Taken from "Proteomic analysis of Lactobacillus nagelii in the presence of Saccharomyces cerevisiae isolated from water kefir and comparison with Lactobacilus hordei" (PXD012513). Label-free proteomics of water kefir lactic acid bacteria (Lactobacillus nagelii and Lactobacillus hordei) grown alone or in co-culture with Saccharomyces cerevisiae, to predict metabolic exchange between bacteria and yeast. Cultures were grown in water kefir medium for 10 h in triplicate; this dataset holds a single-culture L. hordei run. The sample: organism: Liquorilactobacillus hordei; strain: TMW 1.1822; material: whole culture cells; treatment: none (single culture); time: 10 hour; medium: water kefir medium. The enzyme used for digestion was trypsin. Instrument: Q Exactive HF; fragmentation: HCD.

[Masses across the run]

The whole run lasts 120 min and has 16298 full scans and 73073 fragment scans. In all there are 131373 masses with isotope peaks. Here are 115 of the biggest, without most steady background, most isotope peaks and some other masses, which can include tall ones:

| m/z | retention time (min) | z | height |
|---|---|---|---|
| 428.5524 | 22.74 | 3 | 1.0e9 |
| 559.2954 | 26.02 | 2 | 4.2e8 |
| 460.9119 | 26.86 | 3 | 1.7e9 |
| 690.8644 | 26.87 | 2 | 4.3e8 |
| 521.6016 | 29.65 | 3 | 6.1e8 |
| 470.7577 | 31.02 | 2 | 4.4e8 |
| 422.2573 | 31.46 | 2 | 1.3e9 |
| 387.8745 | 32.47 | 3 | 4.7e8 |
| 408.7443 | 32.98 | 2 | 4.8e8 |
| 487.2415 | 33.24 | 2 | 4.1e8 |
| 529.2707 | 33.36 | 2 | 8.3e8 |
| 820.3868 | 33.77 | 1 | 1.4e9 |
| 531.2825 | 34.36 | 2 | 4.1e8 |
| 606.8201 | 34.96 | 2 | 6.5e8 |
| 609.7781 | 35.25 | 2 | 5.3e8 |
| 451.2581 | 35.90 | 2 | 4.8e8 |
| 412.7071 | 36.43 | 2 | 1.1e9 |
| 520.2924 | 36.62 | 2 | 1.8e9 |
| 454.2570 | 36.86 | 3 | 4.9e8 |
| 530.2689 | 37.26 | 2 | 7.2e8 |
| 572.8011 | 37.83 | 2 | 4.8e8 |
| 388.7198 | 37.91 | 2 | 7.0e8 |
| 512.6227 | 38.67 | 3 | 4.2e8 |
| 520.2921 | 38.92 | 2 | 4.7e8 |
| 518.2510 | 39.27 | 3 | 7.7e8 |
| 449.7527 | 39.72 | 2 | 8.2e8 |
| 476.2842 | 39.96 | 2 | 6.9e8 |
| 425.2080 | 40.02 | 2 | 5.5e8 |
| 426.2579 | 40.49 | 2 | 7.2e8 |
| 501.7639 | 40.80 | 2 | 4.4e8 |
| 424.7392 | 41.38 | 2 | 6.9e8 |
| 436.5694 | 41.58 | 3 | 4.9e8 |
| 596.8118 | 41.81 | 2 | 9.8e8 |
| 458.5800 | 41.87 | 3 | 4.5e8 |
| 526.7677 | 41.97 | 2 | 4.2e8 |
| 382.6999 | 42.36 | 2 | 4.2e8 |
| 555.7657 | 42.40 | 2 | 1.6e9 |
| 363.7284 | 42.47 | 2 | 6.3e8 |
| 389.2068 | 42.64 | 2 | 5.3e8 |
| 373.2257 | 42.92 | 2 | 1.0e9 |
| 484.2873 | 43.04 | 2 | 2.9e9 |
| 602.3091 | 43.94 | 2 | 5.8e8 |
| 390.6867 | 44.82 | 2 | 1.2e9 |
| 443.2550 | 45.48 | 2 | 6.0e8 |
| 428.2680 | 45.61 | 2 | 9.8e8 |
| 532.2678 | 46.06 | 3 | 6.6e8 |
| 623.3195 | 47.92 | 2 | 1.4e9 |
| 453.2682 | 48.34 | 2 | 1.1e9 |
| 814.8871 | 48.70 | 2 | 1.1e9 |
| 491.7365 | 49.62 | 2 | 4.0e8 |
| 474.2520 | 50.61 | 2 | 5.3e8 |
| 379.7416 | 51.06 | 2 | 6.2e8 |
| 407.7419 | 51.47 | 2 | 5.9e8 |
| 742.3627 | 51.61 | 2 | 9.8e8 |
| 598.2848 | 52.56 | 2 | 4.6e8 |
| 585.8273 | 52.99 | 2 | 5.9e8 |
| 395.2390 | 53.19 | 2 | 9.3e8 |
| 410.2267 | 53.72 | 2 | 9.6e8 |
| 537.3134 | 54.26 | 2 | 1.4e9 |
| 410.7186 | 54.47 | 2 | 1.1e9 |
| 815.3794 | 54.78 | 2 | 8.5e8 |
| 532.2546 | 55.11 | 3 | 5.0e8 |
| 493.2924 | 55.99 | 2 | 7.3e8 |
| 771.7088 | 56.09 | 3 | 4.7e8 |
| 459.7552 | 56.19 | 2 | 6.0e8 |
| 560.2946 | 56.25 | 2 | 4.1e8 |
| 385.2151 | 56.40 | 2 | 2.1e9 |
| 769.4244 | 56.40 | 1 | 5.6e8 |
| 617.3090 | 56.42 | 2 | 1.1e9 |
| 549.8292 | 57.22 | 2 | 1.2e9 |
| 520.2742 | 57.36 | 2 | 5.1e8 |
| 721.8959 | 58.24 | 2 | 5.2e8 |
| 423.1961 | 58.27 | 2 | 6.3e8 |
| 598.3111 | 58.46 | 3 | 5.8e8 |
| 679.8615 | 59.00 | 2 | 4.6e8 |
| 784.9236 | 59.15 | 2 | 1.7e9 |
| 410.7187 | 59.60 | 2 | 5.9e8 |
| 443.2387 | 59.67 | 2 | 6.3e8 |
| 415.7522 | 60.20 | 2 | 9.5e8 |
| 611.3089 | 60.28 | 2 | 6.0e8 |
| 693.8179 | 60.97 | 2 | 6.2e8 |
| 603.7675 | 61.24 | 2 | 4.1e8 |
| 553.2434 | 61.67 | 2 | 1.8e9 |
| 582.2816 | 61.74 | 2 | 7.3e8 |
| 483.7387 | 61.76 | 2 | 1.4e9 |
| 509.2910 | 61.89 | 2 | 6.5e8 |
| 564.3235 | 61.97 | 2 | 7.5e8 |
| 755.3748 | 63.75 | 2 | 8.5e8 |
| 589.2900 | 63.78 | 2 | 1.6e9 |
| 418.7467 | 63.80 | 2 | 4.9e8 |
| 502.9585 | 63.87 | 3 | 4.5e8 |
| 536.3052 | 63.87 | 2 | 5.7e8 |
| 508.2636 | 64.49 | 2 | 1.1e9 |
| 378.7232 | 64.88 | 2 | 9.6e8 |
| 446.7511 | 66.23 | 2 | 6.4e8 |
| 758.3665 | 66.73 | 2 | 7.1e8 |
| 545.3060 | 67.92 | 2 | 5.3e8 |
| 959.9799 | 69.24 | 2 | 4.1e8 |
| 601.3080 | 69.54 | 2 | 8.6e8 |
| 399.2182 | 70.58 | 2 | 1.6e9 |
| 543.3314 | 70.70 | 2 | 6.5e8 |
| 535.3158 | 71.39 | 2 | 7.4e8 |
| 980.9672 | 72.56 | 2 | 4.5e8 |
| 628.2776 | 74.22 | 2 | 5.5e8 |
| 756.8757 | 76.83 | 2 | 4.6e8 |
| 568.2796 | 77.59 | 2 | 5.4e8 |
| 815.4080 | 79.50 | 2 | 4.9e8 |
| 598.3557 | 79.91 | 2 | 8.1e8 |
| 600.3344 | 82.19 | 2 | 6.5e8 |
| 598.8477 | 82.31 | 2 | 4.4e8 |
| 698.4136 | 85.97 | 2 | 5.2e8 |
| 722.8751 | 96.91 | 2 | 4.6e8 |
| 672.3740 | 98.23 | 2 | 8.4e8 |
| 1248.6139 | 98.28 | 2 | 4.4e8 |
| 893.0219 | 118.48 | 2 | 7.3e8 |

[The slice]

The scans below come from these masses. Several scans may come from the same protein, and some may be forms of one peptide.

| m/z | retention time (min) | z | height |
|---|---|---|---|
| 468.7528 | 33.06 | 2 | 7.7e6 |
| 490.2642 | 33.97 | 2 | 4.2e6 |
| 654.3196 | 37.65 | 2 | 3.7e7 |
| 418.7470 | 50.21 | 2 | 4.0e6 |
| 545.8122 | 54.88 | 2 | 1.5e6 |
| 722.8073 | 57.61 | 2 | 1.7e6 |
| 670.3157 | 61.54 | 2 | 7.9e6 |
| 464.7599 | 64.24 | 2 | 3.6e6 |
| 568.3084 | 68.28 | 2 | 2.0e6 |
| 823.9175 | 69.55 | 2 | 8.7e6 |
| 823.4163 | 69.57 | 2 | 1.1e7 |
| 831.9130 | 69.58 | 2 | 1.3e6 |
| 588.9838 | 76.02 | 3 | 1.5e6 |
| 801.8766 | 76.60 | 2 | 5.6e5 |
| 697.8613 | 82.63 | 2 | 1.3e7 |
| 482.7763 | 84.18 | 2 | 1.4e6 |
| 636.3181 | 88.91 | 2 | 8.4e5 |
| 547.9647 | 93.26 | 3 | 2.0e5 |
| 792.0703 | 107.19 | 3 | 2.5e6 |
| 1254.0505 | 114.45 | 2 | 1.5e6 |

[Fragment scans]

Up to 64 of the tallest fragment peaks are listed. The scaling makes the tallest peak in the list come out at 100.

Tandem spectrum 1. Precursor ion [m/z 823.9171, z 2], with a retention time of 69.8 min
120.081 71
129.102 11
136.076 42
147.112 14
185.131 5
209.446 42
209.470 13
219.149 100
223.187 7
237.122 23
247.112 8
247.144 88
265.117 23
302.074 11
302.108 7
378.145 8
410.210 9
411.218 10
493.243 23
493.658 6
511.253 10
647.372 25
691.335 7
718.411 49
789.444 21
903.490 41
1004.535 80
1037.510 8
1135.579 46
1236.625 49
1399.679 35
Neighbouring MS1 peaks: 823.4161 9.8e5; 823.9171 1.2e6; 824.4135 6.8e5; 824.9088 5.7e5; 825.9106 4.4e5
Matched peaks:
ion	m/z
F immonium	120.081
y1-H2O+	129.102
Y immonium	136.076
y1+	147.112
a2+	219.149
internal YT-CO	237.122
b2+	247.144
internal YT	265.117
b3+	410.210
b4-H2O+	493.243
b4+	511.253
y6+	647.372
y13-H2O++	691.335
y7+	718.411
y8+	789.444
y9+	903.490
y10+	1004.535
y11+	1135.579
y12+	1236.625
y13+	1399.679
Suggested sequence: FVYTMTNAASTNVVK as its M+1 isotope
Confidence: near certain
Source protein: Helix-turn-helix domain-containing protein (BSQ49_03355, A0A3S6QN10, Liquorilactobacillus hordei)

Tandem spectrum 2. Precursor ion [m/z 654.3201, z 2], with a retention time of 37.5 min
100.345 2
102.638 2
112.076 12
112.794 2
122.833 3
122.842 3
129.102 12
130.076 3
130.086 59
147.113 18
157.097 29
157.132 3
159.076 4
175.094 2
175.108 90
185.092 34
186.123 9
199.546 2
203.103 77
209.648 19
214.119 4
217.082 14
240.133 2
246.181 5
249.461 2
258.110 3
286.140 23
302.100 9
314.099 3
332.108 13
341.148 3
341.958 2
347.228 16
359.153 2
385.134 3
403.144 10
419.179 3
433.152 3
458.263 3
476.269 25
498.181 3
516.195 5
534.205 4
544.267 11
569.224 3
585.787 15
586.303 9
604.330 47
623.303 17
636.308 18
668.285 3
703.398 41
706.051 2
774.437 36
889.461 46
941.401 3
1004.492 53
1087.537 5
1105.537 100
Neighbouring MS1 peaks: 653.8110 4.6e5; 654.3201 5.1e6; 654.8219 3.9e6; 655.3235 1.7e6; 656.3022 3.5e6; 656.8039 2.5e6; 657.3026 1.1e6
Matched peaks:
ion	m/z
y1-H2O+	129.102
y1-NH3+	130.086
y1+	147.113
a2+	175.108
b2-H2O+	185.092
b2+	203.103
internal TD	217.082
y2+	246.181
internal QE	258.110
b3-H2O+	286.140
internal DDA	302.100
internal TDD-H2O	314.099
internal TDD	332.108
y3+	347.228
internal TDDA	403.144
b4+	419.179
y4-H2O+	458.263
y4+	476.269
b5-H2O+	516.195
b5+	534.205
y10-H2O++	544.267
y5+	604.330
y6+	703.398
y7+	774.437
y8+	889.461
y9+	1004.492
y10-H2O+	1087.537
y10+	1105.537
Suggested sequence: TTTDDAVQETVK
Confidence: near certain
Source protein: Helix-turn-helix domain-containing protein (BSQ49_03355, A0A3S6QN10, Liquorilactobacillus hordei)

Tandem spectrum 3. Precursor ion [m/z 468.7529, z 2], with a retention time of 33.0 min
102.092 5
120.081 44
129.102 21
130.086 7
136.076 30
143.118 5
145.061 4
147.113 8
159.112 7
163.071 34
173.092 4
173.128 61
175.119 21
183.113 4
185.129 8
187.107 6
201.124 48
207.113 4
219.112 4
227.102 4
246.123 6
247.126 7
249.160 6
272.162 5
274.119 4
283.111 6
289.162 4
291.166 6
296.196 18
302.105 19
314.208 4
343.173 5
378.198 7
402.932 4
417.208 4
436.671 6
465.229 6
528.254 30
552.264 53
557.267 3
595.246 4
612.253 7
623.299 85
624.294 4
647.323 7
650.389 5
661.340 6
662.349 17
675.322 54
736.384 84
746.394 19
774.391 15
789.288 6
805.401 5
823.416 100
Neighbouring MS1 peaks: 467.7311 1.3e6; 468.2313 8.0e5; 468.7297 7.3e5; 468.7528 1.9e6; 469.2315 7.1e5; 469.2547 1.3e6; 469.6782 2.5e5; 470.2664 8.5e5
Matched peaks:
ion	m/z
y1-H2O+	129.102
y1-NH3+	130.086
internal SG	145.061
y1+	147.113
a2+	173.128
b2-H2O+	183.113
internal LA	185.129
b2+	201.124
internal SLA	272.162
y3+	291.166
b3-H2O+	296.196
b3+	314.208
y4+	378.198
y5+	465.229
y6+	552.264
y7+	623.299
y8+	736.384
y9-H2O+	805.401
y9+	823.416
Suggested sequence: ISLASSSGSK
Confidence: near certain
Source protein: Helix-turn-helix domain-containing protein (BSQ49_03355, A0A3S6QN10, Liquorilactobacillus hordei)

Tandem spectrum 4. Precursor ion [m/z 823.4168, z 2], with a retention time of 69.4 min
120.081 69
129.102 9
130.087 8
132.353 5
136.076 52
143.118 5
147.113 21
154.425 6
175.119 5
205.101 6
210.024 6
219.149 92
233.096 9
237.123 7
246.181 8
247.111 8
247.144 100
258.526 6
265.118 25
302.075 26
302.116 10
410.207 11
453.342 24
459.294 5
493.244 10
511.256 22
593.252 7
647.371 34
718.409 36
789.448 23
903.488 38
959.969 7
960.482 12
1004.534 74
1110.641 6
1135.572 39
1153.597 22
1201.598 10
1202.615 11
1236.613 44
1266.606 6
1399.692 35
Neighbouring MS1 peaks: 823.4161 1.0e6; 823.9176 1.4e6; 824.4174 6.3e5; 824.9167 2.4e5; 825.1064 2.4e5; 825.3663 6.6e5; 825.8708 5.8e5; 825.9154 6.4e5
Matched peaks:
ion	m/z
F immonium	120.081
y1-H2O+	129.102
y1-NH3+	130.087
Y immonium	136.076
y1+	147.113
internal TM-CO	205.101
a2+	219.149
internal TM	233.096
internal YT-CO	237.123
y2+	246.181
b2+	247.144
internal YT	265.118
b3+	410.207
y4+	459.294
b4-H2O+	493.244
b4+	511.256
y6+	647.371
y7+	718.409
y8+	789.448
y9+	903.488
y10+	1004.534
y11+	1135.572
y12+	1236.613
y13+	1399.692
Suggested sequence: FVYTMTNAASTNVVK
Confidence: near certain
Source protein: Helix-turn-helix domain-containing protein (BSQ49_03355, A0A3S6QN10, Liquorilactobacillus hordei)

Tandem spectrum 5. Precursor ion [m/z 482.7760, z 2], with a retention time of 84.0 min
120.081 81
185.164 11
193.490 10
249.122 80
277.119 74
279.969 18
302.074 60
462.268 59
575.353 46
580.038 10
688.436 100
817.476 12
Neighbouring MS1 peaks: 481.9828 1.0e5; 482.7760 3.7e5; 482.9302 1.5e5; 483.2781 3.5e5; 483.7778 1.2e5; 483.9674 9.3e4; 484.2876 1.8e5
Matched peaks:
ion	m/z
F immonium	120.081
a2+	249.122
b2+	277.119
y4+	462.268
y5+	575.353
y6+	688.436
y7+	817.476
Suggested sequence: FELISSLR
Confidence: near certain
Source protein: HTH rpiR-type domain-containing protein (BSQ49_09580, A0A3S6QRQ2, Liquorilactobacillus hordei)

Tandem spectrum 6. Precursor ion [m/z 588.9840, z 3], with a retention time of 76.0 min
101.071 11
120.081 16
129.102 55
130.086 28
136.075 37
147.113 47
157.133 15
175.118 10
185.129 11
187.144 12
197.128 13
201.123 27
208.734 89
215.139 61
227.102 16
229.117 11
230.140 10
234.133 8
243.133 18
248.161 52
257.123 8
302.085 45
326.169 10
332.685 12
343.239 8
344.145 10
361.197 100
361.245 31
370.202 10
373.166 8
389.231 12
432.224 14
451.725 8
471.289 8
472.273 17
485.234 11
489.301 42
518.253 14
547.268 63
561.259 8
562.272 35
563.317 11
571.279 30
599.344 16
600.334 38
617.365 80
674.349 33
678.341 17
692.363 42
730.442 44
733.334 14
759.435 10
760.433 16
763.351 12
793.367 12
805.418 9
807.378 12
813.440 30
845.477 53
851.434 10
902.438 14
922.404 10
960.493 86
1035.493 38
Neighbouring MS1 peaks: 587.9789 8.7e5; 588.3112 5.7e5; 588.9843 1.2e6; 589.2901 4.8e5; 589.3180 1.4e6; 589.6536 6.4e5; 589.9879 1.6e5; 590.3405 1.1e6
Matched peaks:
ion	m/z
Q immonium	101.071
y1-H2O+	129.102
y1-NH3+	130.086
Y immonium	136.075
y1+	147.113
internal LD-CO	201.123
a2+	215.139
internal LD	229.117
b2+	243.133
y2+	248.161
internal QQ	257.123
a3+	343.239
internal LDD	344.145
y3+	361.245
y4-H2O+	471.289
y4-NH3+	472.273
internal DLQQ	485.234
y4+	489.301
b9++	518.253
y5-H2O+	599.344
y5-NH3+	600.334
y5+	617.365
b6-H2O+	674.349
b6+	692.363
y6+	730.442
y7+	845.477
y8+	960.493
b9+	1035.493
Suggested sequence: IEKGYTLDDLQQITK
Confidence: near certain
Source protein: Helix-turn-helix domain-containing protein (BSQ49_03355, A0A3S6QN10, Liquorilactobacillus hordei)

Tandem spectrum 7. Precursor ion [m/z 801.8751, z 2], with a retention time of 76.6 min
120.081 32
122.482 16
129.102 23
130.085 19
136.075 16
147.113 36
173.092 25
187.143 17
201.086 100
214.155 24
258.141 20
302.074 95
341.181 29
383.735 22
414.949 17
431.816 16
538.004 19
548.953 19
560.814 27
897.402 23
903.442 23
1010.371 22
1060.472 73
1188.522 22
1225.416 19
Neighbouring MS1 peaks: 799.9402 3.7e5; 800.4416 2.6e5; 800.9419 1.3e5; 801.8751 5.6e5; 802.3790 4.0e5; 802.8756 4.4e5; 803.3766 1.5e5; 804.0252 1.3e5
Matched peaks:
ion	m/z
y1-H2O+	129.102
y1-NH3+	130.085
Y immonium	136.075
y1+	147.113
a2+	173.092
b2+	201.086
y2-NH3+	258.141
y7+	897.402
y8+	1060.472
y9+	1188.522
Suggested sequence: AELTQYMQEYAQK
Confidence: very likely
Source protein: Uncharacterized protein (BSQ49_07370, A0A3Q8CT19, Liquorilactobacillus hordei)

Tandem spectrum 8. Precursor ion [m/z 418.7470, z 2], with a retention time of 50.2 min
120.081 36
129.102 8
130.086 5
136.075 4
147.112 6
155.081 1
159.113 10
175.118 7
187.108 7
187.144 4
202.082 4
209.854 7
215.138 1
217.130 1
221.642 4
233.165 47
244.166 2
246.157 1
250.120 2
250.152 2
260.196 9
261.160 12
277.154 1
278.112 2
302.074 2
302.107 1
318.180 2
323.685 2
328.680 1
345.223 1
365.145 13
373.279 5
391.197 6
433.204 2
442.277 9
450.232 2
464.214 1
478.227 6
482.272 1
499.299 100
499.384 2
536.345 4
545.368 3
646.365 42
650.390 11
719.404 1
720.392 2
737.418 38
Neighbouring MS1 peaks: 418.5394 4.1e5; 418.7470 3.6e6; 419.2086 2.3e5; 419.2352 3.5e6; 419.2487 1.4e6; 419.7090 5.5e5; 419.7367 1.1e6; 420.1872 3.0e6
Matched peaks:
ion	m/z
y1-H2O+	129.102
y1-NH3+	130.086
Y immonium	136.075
y1+	147.112
a2+	159.113
b2+	187.108
y2+	260.196
internal SNY	365.145
y3+	373.279
internal NYI	391.197
b4+	464.214
internal SNYI	478.227
y4+	536.345
y5+	650.390
y6-H2O+	719.404
y6-NH3+	720.392
y6+	737.418
Suggested sequence: VSNYILK
Confidence: near certain
Source protein: HTH rpiR-type domain-containing protein (BSQ49_09580, A0A3S6QRQ2, Liquorilactobacillus hordei)

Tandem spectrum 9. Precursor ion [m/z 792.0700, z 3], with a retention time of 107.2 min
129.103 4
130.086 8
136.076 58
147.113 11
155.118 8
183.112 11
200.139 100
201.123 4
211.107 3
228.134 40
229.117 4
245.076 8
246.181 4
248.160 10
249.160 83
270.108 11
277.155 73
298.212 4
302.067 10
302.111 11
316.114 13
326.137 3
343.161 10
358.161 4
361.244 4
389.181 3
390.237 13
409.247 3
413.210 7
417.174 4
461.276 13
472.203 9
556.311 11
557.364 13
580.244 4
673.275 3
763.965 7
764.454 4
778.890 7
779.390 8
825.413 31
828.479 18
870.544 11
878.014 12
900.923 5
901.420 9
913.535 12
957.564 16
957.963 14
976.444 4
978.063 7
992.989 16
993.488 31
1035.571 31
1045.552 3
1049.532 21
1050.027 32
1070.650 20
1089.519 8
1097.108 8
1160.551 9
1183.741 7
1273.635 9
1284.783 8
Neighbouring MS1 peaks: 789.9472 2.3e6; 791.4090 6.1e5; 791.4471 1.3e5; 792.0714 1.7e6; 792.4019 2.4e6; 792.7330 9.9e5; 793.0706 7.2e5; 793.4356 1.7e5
Matched peaks:
ion	m/z
y1-H2O+	129.103
y1-NH3+	130.086
Y immonium	136.076
y1+	147.113
y2+	246.181
a2+	249.160
internal PGD	270.108
b2+	277.155
internal LIA	298.212
internal IED	358.161
b3+	390.237
y3+	409.247
y7++	413.210
internal PGDF	417.174
b4+	461.276
y4+	556.311
internal PGDFY	580.244
y13++	778.890
y13++ isotope	779.390
y7+	825.413
y15++	900.923
y15++ isotope	901.420
y17++	992.989
y17++ isotope	993.488
y18++	1049.532
y18++ isotope	1050.027
Suggested sequence: YLIAIEDERFDALPGDFYVK
Confidence: near certain
Source protein: Helix-turn-helix domain-containing protein (BSQ49_03355, A0A3S6QN10, Liquorilactobacillus hordei)

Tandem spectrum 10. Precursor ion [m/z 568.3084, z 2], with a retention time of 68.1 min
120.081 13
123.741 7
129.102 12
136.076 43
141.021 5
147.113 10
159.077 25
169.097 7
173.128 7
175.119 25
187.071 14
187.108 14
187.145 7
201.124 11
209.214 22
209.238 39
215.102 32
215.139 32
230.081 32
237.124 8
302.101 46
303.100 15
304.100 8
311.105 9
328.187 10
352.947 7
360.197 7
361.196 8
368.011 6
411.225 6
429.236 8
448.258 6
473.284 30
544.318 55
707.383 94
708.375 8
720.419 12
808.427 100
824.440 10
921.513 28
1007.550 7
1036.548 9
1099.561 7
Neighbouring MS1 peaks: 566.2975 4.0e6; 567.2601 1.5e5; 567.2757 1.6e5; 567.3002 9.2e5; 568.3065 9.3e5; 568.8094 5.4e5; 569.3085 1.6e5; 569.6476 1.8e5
Matched peaks:
ion	m/z
Y immonium	136.076
y1+	175.119
a2+	187.108
internal IT-CO	187.145
b2+	215.102
internal IT	215.139
b3+	328.187
y3+	360.197
b4-H2O+	411.225
b4+	429.236
y4+	473.284
y5+	544.318
y6+	707.383
y7+	808.427
y8+	921.513
y9+	1036.548
Suggested sequence: VDITYAINAR
Confidence: near certain
Source protein: Uncharacterized protein (BSQ49_07370, A0A3Q8CT19, Liquorilactobacillus hordei)

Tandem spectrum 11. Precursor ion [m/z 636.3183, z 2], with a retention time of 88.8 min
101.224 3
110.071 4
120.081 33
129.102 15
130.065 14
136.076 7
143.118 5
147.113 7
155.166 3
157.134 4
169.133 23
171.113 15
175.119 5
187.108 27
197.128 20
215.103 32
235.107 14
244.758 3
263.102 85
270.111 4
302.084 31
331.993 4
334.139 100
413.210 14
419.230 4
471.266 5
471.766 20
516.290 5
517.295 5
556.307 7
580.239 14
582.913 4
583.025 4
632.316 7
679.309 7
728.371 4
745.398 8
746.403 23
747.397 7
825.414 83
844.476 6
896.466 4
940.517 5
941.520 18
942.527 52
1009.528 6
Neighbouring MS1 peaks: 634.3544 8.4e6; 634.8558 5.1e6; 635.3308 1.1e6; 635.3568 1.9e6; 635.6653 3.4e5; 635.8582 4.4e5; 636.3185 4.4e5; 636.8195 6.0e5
Against scan 9, this peptide measures about 1102.57 Da lighter. Recurring here: that scan's y1+, y4+, y7+ and y7++.
Matched peaks:
ion	m/z
F immonium	120.081
y1-H2O+	129.102
Y immonium	136.076
y1+	147.113
a2+	235.107
b2+	263.102
b3+	334.139
y7++	413.210
y4+	556.307
internal PGDFY	580.239
internal PGDFYV	679.309
y7+	825.414
y9+	1009.528
Suggested sequence: FDALPGDFYVK
Confidence: near certain
Source protein: Helix-turn-helix domain-containing protein (BSQ49_03355, A0A3S6QN10, Liquorilactobacillus hordei)

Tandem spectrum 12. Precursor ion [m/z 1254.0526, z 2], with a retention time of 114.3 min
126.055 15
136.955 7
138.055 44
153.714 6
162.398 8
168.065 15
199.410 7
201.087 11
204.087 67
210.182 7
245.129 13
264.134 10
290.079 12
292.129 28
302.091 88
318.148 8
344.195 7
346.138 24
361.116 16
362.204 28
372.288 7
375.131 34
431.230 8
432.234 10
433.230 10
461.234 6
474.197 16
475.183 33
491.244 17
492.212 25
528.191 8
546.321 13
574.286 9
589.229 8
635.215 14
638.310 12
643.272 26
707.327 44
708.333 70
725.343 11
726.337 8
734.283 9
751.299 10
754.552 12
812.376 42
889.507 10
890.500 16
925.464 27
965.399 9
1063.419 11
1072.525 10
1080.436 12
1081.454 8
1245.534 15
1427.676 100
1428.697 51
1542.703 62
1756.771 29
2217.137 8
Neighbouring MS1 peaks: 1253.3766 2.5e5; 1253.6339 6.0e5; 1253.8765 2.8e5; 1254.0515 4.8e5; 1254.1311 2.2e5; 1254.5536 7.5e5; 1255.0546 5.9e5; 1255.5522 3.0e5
Matched peaks:
ion	m/z
internal AE	201.087
a2+	264.134
internal EC[Carbamidomethyl]	290.079
b2+	292.129
y3-H2O+	344.195
b3-NH3+	346.138
internal AEC[Carbamidomethyl]	361.116
y3+	362.204
internal C[Carbamidomethyl]VD	375.131
b4-H2O+	474.197
b4-NH3+	475.183
y4+	491.244
b4+	492.212
b5-NH3+	635.215
y5+	638.310
y6-H2O+	707.327
y6-NH3+	708.333
y6+	725.343
b6-NH3+	734.283
b6+	751.299
y7+	812.376
y8+	925.464
b8+	965.399
b9-NH3+	1063.419
y9+	1072.525
b9+	1080.436
precursor-NH3++	1245.534
y12+	1427.676
y13+	1542.703
y15+	1756.771
Suggested sequence: QYAEC[Carbamidomethyl]VDVDPEEFLSSFESQK
Confidence: near certain
Source protein: Helix-turn-helix domain-containing protein (BSQ49_03355, A0A3S6QN10, Liquorilactobacillus hordei)

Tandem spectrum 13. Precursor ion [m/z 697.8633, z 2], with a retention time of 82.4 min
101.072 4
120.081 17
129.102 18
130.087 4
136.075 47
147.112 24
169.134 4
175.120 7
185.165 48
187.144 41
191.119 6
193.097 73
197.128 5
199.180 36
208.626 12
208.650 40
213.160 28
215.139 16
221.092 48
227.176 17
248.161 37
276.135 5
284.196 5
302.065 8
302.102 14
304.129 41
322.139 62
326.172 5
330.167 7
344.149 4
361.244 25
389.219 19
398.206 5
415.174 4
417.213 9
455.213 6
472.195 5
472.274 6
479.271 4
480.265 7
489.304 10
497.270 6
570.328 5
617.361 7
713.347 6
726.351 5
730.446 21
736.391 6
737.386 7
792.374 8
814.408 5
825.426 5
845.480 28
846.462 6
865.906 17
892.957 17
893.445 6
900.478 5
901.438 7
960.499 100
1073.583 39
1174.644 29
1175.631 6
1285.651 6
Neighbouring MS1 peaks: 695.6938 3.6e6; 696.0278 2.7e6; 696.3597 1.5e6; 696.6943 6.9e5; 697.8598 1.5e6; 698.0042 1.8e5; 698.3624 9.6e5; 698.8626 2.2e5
Compared with scan 6, the neutral mass is about 370.22 Da lighter. Recurring here: scan 6's y1+, y2+, y3+, y4+, y5+, y6+, y7+ and y8+. Moved by the same mass: that scan's b6+ to 322.139 (b3+ here).
Matched peaks:
ion	m/z
Q immonium	101.072
y1-H2O+	129.102
y1-NH3+	130.087
Y immonium	136.075
y1+	147.112
internal TL-CO	187.144
a2+	193.097
internal TL-H2O	197.128
internal TL	215.139
b2+	221.092
y2+	248.161
b3-H2O+	304.129
b3+	322.139
internal TLD	330.167
y3+	361.244
b4-H2O+	417.213
y4-NH3+	472.274
y4+	489.304
y5+	617.361
y6+	730.446
y7+	845.480
y8+	960.499
y9+	1073.583
Suggested sequence: GYTLDDLQQITK
Confidence: near certain
Source protein: Helix-turn-helix domain-containing protein (BSQ49_03355, A0A3S6QN10, Liquorilactobacillus hordei)

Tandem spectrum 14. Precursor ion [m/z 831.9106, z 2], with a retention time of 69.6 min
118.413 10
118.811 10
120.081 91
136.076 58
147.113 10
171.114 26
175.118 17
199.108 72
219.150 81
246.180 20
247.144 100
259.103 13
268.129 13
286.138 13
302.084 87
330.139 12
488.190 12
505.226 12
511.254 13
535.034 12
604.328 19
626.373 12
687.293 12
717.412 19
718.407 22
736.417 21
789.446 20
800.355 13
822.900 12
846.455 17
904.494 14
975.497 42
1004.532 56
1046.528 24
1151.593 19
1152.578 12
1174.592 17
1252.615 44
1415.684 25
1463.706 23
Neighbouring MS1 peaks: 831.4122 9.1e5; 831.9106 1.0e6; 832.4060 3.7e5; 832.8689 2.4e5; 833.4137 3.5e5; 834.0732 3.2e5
Matched peaks:
ion	m/z
F immonium	120.081
Y immonium	136.076
y1+	147.113
a2+	219.150
y2+	246.180
b2+	247.144
b4+	511.254
y7+	718.407
y8+	789.446
precursor-NH3++	822.900
y10+	1004.532
y12+	1252.615
y13+	1415.684
Suggested sequence: FVYTM[Oxidation]TNAASTNVVK as its M+1 isotope
Confidence: near certain
Source protein: Helix-turn-helix domain-containing protein (BSQ49_03355, A0A3S6QN10, Liquorilactobacillus hordei)

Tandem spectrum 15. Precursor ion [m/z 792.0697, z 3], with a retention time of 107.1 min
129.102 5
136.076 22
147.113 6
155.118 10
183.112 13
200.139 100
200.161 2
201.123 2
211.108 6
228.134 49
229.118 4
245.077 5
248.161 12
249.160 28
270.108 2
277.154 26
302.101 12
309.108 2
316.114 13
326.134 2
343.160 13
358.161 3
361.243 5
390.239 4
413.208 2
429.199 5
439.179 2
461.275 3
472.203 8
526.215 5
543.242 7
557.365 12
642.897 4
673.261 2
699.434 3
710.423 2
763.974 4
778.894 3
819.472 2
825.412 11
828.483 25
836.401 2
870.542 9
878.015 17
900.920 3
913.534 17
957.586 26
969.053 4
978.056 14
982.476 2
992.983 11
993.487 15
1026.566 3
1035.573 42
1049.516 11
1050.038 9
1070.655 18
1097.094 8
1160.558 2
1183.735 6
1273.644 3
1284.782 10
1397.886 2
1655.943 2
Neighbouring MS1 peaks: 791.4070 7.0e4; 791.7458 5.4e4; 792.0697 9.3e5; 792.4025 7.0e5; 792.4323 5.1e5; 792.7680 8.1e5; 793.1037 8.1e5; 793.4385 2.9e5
The same precursor as scan 9 and at about the same time. Shared peaks include scan 9's b4+, y1+, y7+, y7++, y13++, y15++, y17++ and y18++.
Matched peaks:
ion	m/z
y1-H2O+	129.102
Y immonium	136.076
y1+	147.113
a2+	249.160
b2+	277.154
b3+	390.239
y7++	413.208
b4+	461.275
y13++	778.894
y7+	825.412
y14++	836.401
y15++	900.920
y17++	992.983
y17++ isotope	993.487
y18++	1049.516
Suggested sequence: YLIAIEDERFDALPGDFYVK
Confidence: very likely
Source protein: Helix-turn-helix domain-containing protein (BSQ49_03355, A0A3S6QN10, Liquorilactobacillus hordei)

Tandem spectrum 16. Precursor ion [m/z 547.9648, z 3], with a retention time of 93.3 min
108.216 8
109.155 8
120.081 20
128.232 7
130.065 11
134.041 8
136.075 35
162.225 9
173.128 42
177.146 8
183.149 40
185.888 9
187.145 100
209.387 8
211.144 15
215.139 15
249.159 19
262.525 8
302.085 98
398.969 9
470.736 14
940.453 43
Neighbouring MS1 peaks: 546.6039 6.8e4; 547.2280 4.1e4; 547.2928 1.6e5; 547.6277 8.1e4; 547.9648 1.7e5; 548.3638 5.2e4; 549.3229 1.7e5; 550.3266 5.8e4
Matched peaks: none
Suggested sequence: none found

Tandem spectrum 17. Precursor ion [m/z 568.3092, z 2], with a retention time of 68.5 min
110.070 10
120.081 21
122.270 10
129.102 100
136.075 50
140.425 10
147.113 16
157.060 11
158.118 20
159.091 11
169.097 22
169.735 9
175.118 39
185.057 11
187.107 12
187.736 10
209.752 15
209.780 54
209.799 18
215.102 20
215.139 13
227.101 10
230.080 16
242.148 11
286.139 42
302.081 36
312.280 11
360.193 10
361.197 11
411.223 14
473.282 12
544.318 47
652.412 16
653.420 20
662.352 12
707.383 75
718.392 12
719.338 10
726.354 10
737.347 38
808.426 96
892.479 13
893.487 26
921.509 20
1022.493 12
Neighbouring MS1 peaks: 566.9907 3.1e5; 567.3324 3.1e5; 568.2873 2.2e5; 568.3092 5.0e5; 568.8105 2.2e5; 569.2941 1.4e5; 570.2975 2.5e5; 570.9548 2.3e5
The same precursor as scan 10 and at about the same time. The peaks in common include that scan's b2+, y1+, y3+, y4+, y5+, y6+, y7+ and y8+.
Matched peaks:
ion	m/z
Y immonium	136.075
y1+	175.118
a2+	187.107
b2+	215.102
y3+	360.193
b4-H2O+	411.223
y4+	473.282
y5+	544.318
y6+	707.383
y7+	808.426
y8+	921.509
Suggested sequence: VDITYAINAR
Confidence: near certain
Source protein: Uncharacterized protein (BSQ49_07370, A0A3Q8CT19, Liquorilactobacillus hordei)

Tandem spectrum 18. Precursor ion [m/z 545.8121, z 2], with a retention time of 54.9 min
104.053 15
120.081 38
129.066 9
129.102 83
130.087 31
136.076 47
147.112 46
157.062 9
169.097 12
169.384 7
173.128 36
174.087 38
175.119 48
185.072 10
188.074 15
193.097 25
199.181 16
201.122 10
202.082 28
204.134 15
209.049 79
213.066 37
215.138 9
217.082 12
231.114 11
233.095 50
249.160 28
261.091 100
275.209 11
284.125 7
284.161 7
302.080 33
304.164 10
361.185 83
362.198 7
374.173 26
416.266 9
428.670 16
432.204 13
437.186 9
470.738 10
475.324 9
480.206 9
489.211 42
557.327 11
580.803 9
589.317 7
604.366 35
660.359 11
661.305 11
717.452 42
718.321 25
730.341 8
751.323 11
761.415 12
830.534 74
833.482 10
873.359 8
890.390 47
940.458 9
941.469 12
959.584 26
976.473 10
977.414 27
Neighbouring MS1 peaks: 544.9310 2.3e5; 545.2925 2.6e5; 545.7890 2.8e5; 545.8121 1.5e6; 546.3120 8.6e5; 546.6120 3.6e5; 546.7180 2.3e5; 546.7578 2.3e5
Matched peaks:
ion	m/z
M immonium	104.053
y1-H2O+	129.102
y1-NH3+	130.087
y1+	147.112
a2+	233.095
b2+	261.091
y2+	275.209
b3+	374.173
y4+	475.324
y5+	604.366
y6+	717.452
y7+	830.534
y8+	959.584
Suggested sequence: MEIIESIKK
Confidence: near certain
Source protein: HTH rpiR-type domain-containing protein (BSQ49_09580, A0A3S6QRQ2, Liquorilactobacillus hordei)

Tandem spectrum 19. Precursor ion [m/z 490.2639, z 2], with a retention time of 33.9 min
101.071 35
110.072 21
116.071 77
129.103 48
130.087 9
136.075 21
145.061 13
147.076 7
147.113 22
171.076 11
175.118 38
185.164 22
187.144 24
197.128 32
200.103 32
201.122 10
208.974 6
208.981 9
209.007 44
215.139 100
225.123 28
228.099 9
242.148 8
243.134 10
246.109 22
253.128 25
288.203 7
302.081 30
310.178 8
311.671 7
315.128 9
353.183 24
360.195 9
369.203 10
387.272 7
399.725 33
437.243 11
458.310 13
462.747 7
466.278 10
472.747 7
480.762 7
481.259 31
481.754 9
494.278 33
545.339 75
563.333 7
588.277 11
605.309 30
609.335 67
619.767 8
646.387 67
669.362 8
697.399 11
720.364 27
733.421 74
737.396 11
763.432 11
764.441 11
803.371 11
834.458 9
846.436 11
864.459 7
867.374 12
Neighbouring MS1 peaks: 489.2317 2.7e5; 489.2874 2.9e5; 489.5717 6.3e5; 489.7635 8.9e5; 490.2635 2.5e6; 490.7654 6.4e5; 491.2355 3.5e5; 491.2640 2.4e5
Matched peaks:
ion	m/z
b2+	145.061
y1+	175.118
b3-H2O+	228.099
b3+	246.109
y2+	288.203
b4-H2O+	315.128
y3+	387.272
y9-H2O++	437.243
y4+	458.310
precursor-H2O++	480.762
y5+	545.339
y6+	646.387
y7+	733.421
y8+	834.458
Suggested sequence: SGTSTSAVLR as its M+1 isotope
Confidence: near certain
Source protein: HTH rpiR-type domain-containing protein (BSQ49_09580, A0A3S6QRQ2, Liquorilactobacillus hordei)

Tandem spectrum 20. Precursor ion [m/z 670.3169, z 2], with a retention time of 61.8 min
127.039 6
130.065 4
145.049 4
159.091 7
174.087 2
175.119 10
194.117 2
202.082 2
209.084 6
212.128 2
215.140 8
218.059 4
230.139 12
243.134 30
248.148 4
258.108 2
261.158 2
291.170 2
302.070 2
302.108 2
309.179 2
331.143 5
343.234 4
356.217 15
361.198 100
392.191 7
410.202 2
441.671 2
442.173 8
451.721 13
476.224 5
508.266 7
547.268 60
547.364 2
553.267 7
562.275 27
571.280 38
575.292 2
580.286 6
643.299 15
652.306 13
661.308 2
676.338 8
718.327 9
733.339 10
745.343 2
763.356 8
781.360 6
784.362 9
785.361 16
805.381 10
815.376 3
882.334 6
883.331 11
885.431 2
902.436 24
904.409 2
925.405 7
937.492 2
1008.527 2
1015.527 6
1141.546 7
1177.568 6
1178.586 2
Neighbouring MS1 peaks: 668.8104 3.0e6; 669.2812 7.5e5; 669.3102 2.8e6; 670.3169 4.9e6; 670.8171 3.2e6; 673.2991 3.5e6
Matched peaks: none
Suggested sequence: no peptide assigned

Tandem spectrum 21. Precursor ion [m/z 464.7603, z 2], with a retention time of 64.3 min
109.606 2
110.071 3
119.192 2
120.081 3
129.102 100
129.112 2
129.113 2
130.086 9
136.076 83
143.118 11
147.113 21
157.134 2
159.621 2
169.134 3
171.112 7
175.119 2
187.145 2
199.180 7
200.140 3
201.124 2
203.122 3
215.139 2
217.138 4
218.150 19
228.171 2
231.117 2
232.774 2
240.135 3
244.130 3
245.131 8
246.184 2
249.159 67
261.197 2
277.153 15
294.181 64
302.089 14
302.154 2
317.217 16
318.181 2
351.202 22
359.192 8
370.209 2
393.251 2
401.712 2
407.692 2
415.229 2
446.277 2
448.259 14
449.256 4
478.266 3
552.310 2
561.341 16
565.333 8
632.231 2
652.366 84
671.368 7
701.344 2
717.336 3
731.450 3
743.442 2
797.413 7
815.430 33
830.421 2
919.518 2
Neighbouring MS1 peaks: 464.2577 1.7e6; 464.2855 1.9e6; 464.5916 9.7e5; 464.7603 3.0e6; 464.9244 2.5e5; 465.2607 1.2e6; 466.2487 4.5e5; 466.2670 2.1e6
Matched peaks:
ion	m/z
F immonium	120.081
y1-H2O+	129.102
y1-NH3+	130.086
Y immonium	136.076
internal IG-CO	143.118
y1+	147.113
internal IG	171.112
internal TI-CO	187.145
internal TI	215.139
a2+	249.159
b2+	277.153
y2+	294.181
internal IGF	318.181
y3+	351.202
internal STIG	359.192
y4-H2O+	446.277
y5+	565.333
y6+	652.366
y7-H2O+	797.413
y7+	815.430
Suggested sequence: LYSTIGFK
Confidence: near certain
Source protein: Ribosomal-protein-alanine N-acetyltransferase (BSQ49_02960, A0A3Q8C8Y4, Liquorilactobacillus hordei)

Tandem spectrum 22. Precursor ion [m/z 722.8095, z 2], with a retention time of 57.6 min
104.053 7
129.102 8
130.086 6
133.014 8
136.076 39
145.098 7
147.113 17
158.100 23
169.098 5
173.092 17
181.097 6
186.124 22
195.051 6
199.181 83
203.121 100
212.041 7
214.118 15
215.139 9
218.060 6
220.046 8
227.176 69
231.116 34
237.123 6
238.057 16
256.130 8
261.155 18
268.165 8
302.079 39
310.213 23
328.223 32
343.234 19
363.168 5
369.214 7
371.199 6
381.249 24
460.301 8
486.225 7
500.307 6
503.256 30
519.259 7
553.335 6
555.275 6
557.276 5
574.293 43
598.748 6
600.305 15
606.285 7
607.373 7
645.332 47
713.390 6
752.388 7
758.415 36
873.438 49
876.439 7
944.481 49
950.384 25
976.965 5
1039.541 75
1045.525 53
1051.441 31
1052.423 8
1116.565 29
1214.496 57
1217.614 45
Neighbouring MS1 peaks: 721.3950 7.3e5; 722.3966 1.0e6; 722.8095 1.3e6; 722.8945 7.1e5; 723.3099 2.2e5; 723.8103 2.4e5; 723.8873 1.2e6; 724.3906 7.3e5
Matched peaks:
ion	m/z
M immonium	104.053
y1-H2O+	129.102
y1-NH3+	130.086
Y immonium	136.076
y1+	147.113
a2+	203.121
b2+	231.116
y4+	519.259
y10-H2O++	598.748
y5+	606.285
y8+	950.384
y9+	1051.441
y10+	1214.496
Suggested sequence: MVYTDDNSWDAK
Confidence: very likely
Source protein: Ribosomal-protein-alanine N-acetyltransferase (BSQ49_02960, A0A3Q8C8Y4, Liquorilactobacillus hordei)
Probably co-isolated: LLTATADLAANQNK/2 at m/z 722.40, with b2+ 227.176, y2+ 261.155, b3+ 328.223, b5+ 500.307, y4+ 503.256, y5+ 574.293, y6+ 645.332, y7+ 758.415, y8+ 873.438, y9+ 944.481, y10+ 1045.525, y11+ 1116.565, y12+ 1217.614

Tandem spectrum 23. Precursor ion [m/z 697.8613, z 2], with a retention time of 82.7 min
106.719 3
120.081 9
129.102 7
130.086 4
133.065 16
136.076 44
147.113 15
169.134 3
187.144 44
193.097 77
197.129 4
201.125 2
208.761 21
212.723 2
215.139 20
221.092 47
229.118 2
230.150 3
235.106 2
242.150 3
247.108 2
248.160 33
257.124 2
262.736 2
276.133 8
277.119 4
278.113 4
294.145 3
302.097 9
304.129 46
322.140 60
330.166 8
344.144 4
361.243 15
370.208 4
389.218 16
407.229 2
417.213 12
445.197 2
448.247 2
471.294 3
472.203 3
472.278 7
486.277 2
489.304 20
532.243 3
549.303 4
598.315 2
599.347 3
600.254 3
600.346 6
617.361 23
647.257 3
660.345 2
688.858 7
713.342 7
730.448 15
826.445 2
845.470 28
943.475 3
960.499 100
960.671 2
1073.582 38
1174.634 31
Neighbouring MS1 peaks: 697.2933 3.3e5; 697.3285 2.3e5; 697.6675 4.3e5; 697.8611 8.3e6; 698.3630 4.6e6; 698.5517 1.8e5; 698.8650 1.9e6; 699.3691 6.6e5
Same precursor as scan 13 and at about the same time. Recurring here: that scan's y2+, y3+, y4+, y5+, y6+, y7+, y8+ and y9+.
Matched peaks:
ion	m/z
y1-H2O+	129.102
y1-NH3+	130.086
Y immonium	136.076
y1+	147.113
internal TL-CO	187.144
a2+	193.097
internal TL-H2O	197.129
internal LD-CO	201.125
internal TL	215.139
b2+	221.092
internal LD	229.118
y2-H2O+	230.150
internal LQ	242.150
y2+	248.160
internal QQ	257.124
a3+	294.145
b3-H2O+	304.129
b3+	322.140
internal TLD	330.166
internal LDD	344.144
y3+	361.243
internal LQQ	370.208
b4-H2O+	417.213
y4-H2O+	471.294
internal DDLQ	472.203
y4-NH3+	472.278
y4+	489.304
b5-H2O+	532.243
y5-H2O+	599.347
y5+	617.361
y11-H2O++	660.345
precursor-H2O++	688.858
y6+	730.448
y7+	845.470
y8-NH3+	943.475
y8+	960.499
y9+	1073.582
y10+	1174.634
Suggested sequence: GYTLDDLQQITK
Confidence: near certain
Source protein: Helix-turn-helix domain-containing protein (BSQ49_03355, A0A3S6QN10, Liquorilactobacillus hordei)

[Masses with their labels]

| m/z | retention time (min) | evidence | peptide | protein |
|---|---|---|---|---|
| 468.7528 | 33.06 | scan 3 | ISLASSSGSK | Helix-turn-helix domain-containing protein (A0A3S6QN10) |
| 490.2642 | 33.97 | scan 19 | SGTSTSAVLR as its M+1 isotope | HTH rpiR-type domain-containing protein (A0A3S6QRQ2) |
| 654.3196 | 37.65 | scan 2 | TTTDDAVQETVK | Helix-turn-helix domain-containing protein (A0A3S6QN10) |
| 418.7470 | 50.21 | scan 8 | VSNYILK | HTH rpiR-type domain-containing protein (A0A3S6QRQ2) |
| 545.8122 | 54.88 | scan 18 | MEIIESIKK | HTH rpiR-type domain-containing protein (A0A3S6QRQ2) |
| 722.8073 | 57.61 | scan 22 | MVYTDDNSWDAK | Ribosomal-protein-alanine N-acetyltransferase (A0A3Q8C8Y4) |
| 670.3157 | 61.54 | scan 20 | unassigned | - |
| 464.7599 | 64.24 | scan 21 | LYSTIGFK | Ribosomal-protein-alanine N-acetyltransferase (A0A3Q8C8Y4) |
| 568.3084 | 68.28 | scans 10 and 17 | VDITYAINAR | Uncharacterized protein (A0A3Q8CT19) |
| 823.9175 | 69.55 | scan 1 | FVYTMTNAASTNVVK as its M+1 isotope | Helix-turn-helix domain-containing protein (A0A3S6QN10) |
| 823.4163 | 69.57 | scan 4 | FVYTMTNAASTNVVK | Helix-turn-helix domain-containing protein (A0A3S6QN10) |
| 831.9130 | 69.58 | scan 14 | FVYTM[Oxidation]TNAASTNVVK as its M+1 isotope | Helix-turn-helix domain-containing protein (A0A3S6QN10) |
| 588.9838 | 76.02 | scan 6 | IEKGYTLDDLQQITK | Helix-turn-helix domain-containing protein (A0A3S6QN10) |
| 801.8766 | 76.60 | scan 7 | AELTQYMQEYAQK | Uncharacterized protein (A0A3Q8CT19) |
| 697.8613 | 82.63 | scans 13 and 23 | GYTLDDLQQITK | Helix-turn-helix domain-containing protein (A0A3S6QN10) |
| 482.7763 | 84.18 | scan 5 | FELISSLR | HTH rpiR-type domain-containing protein (A0A3S6QRQ2) |
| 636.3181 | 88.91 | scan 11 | FDALPGDFYVK | Helix-turn-helix domain-containing protein (A0A3S6QN10) |
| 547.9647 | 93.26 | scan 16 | unassigned | - |
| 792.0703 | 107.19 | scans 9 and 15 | YLIAIEDERFDALPGDFYVK | Helix-turn-helix domain-containing protein (A0A3S6QN10) |
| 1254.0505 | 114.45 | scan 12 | QYAEC[Carbamidomethyl]VDVDPEEFLSSFESQK | Helix-turn-helix domain-containing protein (A0A3S6QN10) |

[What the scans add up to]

- Scans 1, 2, 3, 4, 6, 9, 11, 12, 13, 14, 15 and 23: 8 peptides of Helix-turn-helix domain-containing protein (BSQ49_03355, A0A3S6QN10, Liquorilactobacillus hordei). These scans cover residues 13-27, 32-51, 56-88 and 208-232 of its 312 residues.
- Scans 5, 8, 18 and 19: 4 peptides of HTH rpiR-type domain-containing protein (BSQ49_09580, A0A3S6QRQ2, Liquorilactobacillus hordei). These scans cover residues 1-9, 21-27, 44-53 and 68-75 of its 251 residues.
- Scans 7, 10 and 17: 2 peptides of Uncharacterized protein (BSQ49_07370, A0A3Q8CT19, Liquorilactobacillus hordei). These scans cover residues 96-108 and 134-143 of its 155 residues.
- Scans 21 and 22: 2 peptides of Ribosomal-protein-alanine N-acetyltransferase (BSQ49_02960, A0A3Q8C8Y4, Liquorilactobacillus hordei). These scans cover residues 57-68 and 156-163 of its 195 residues.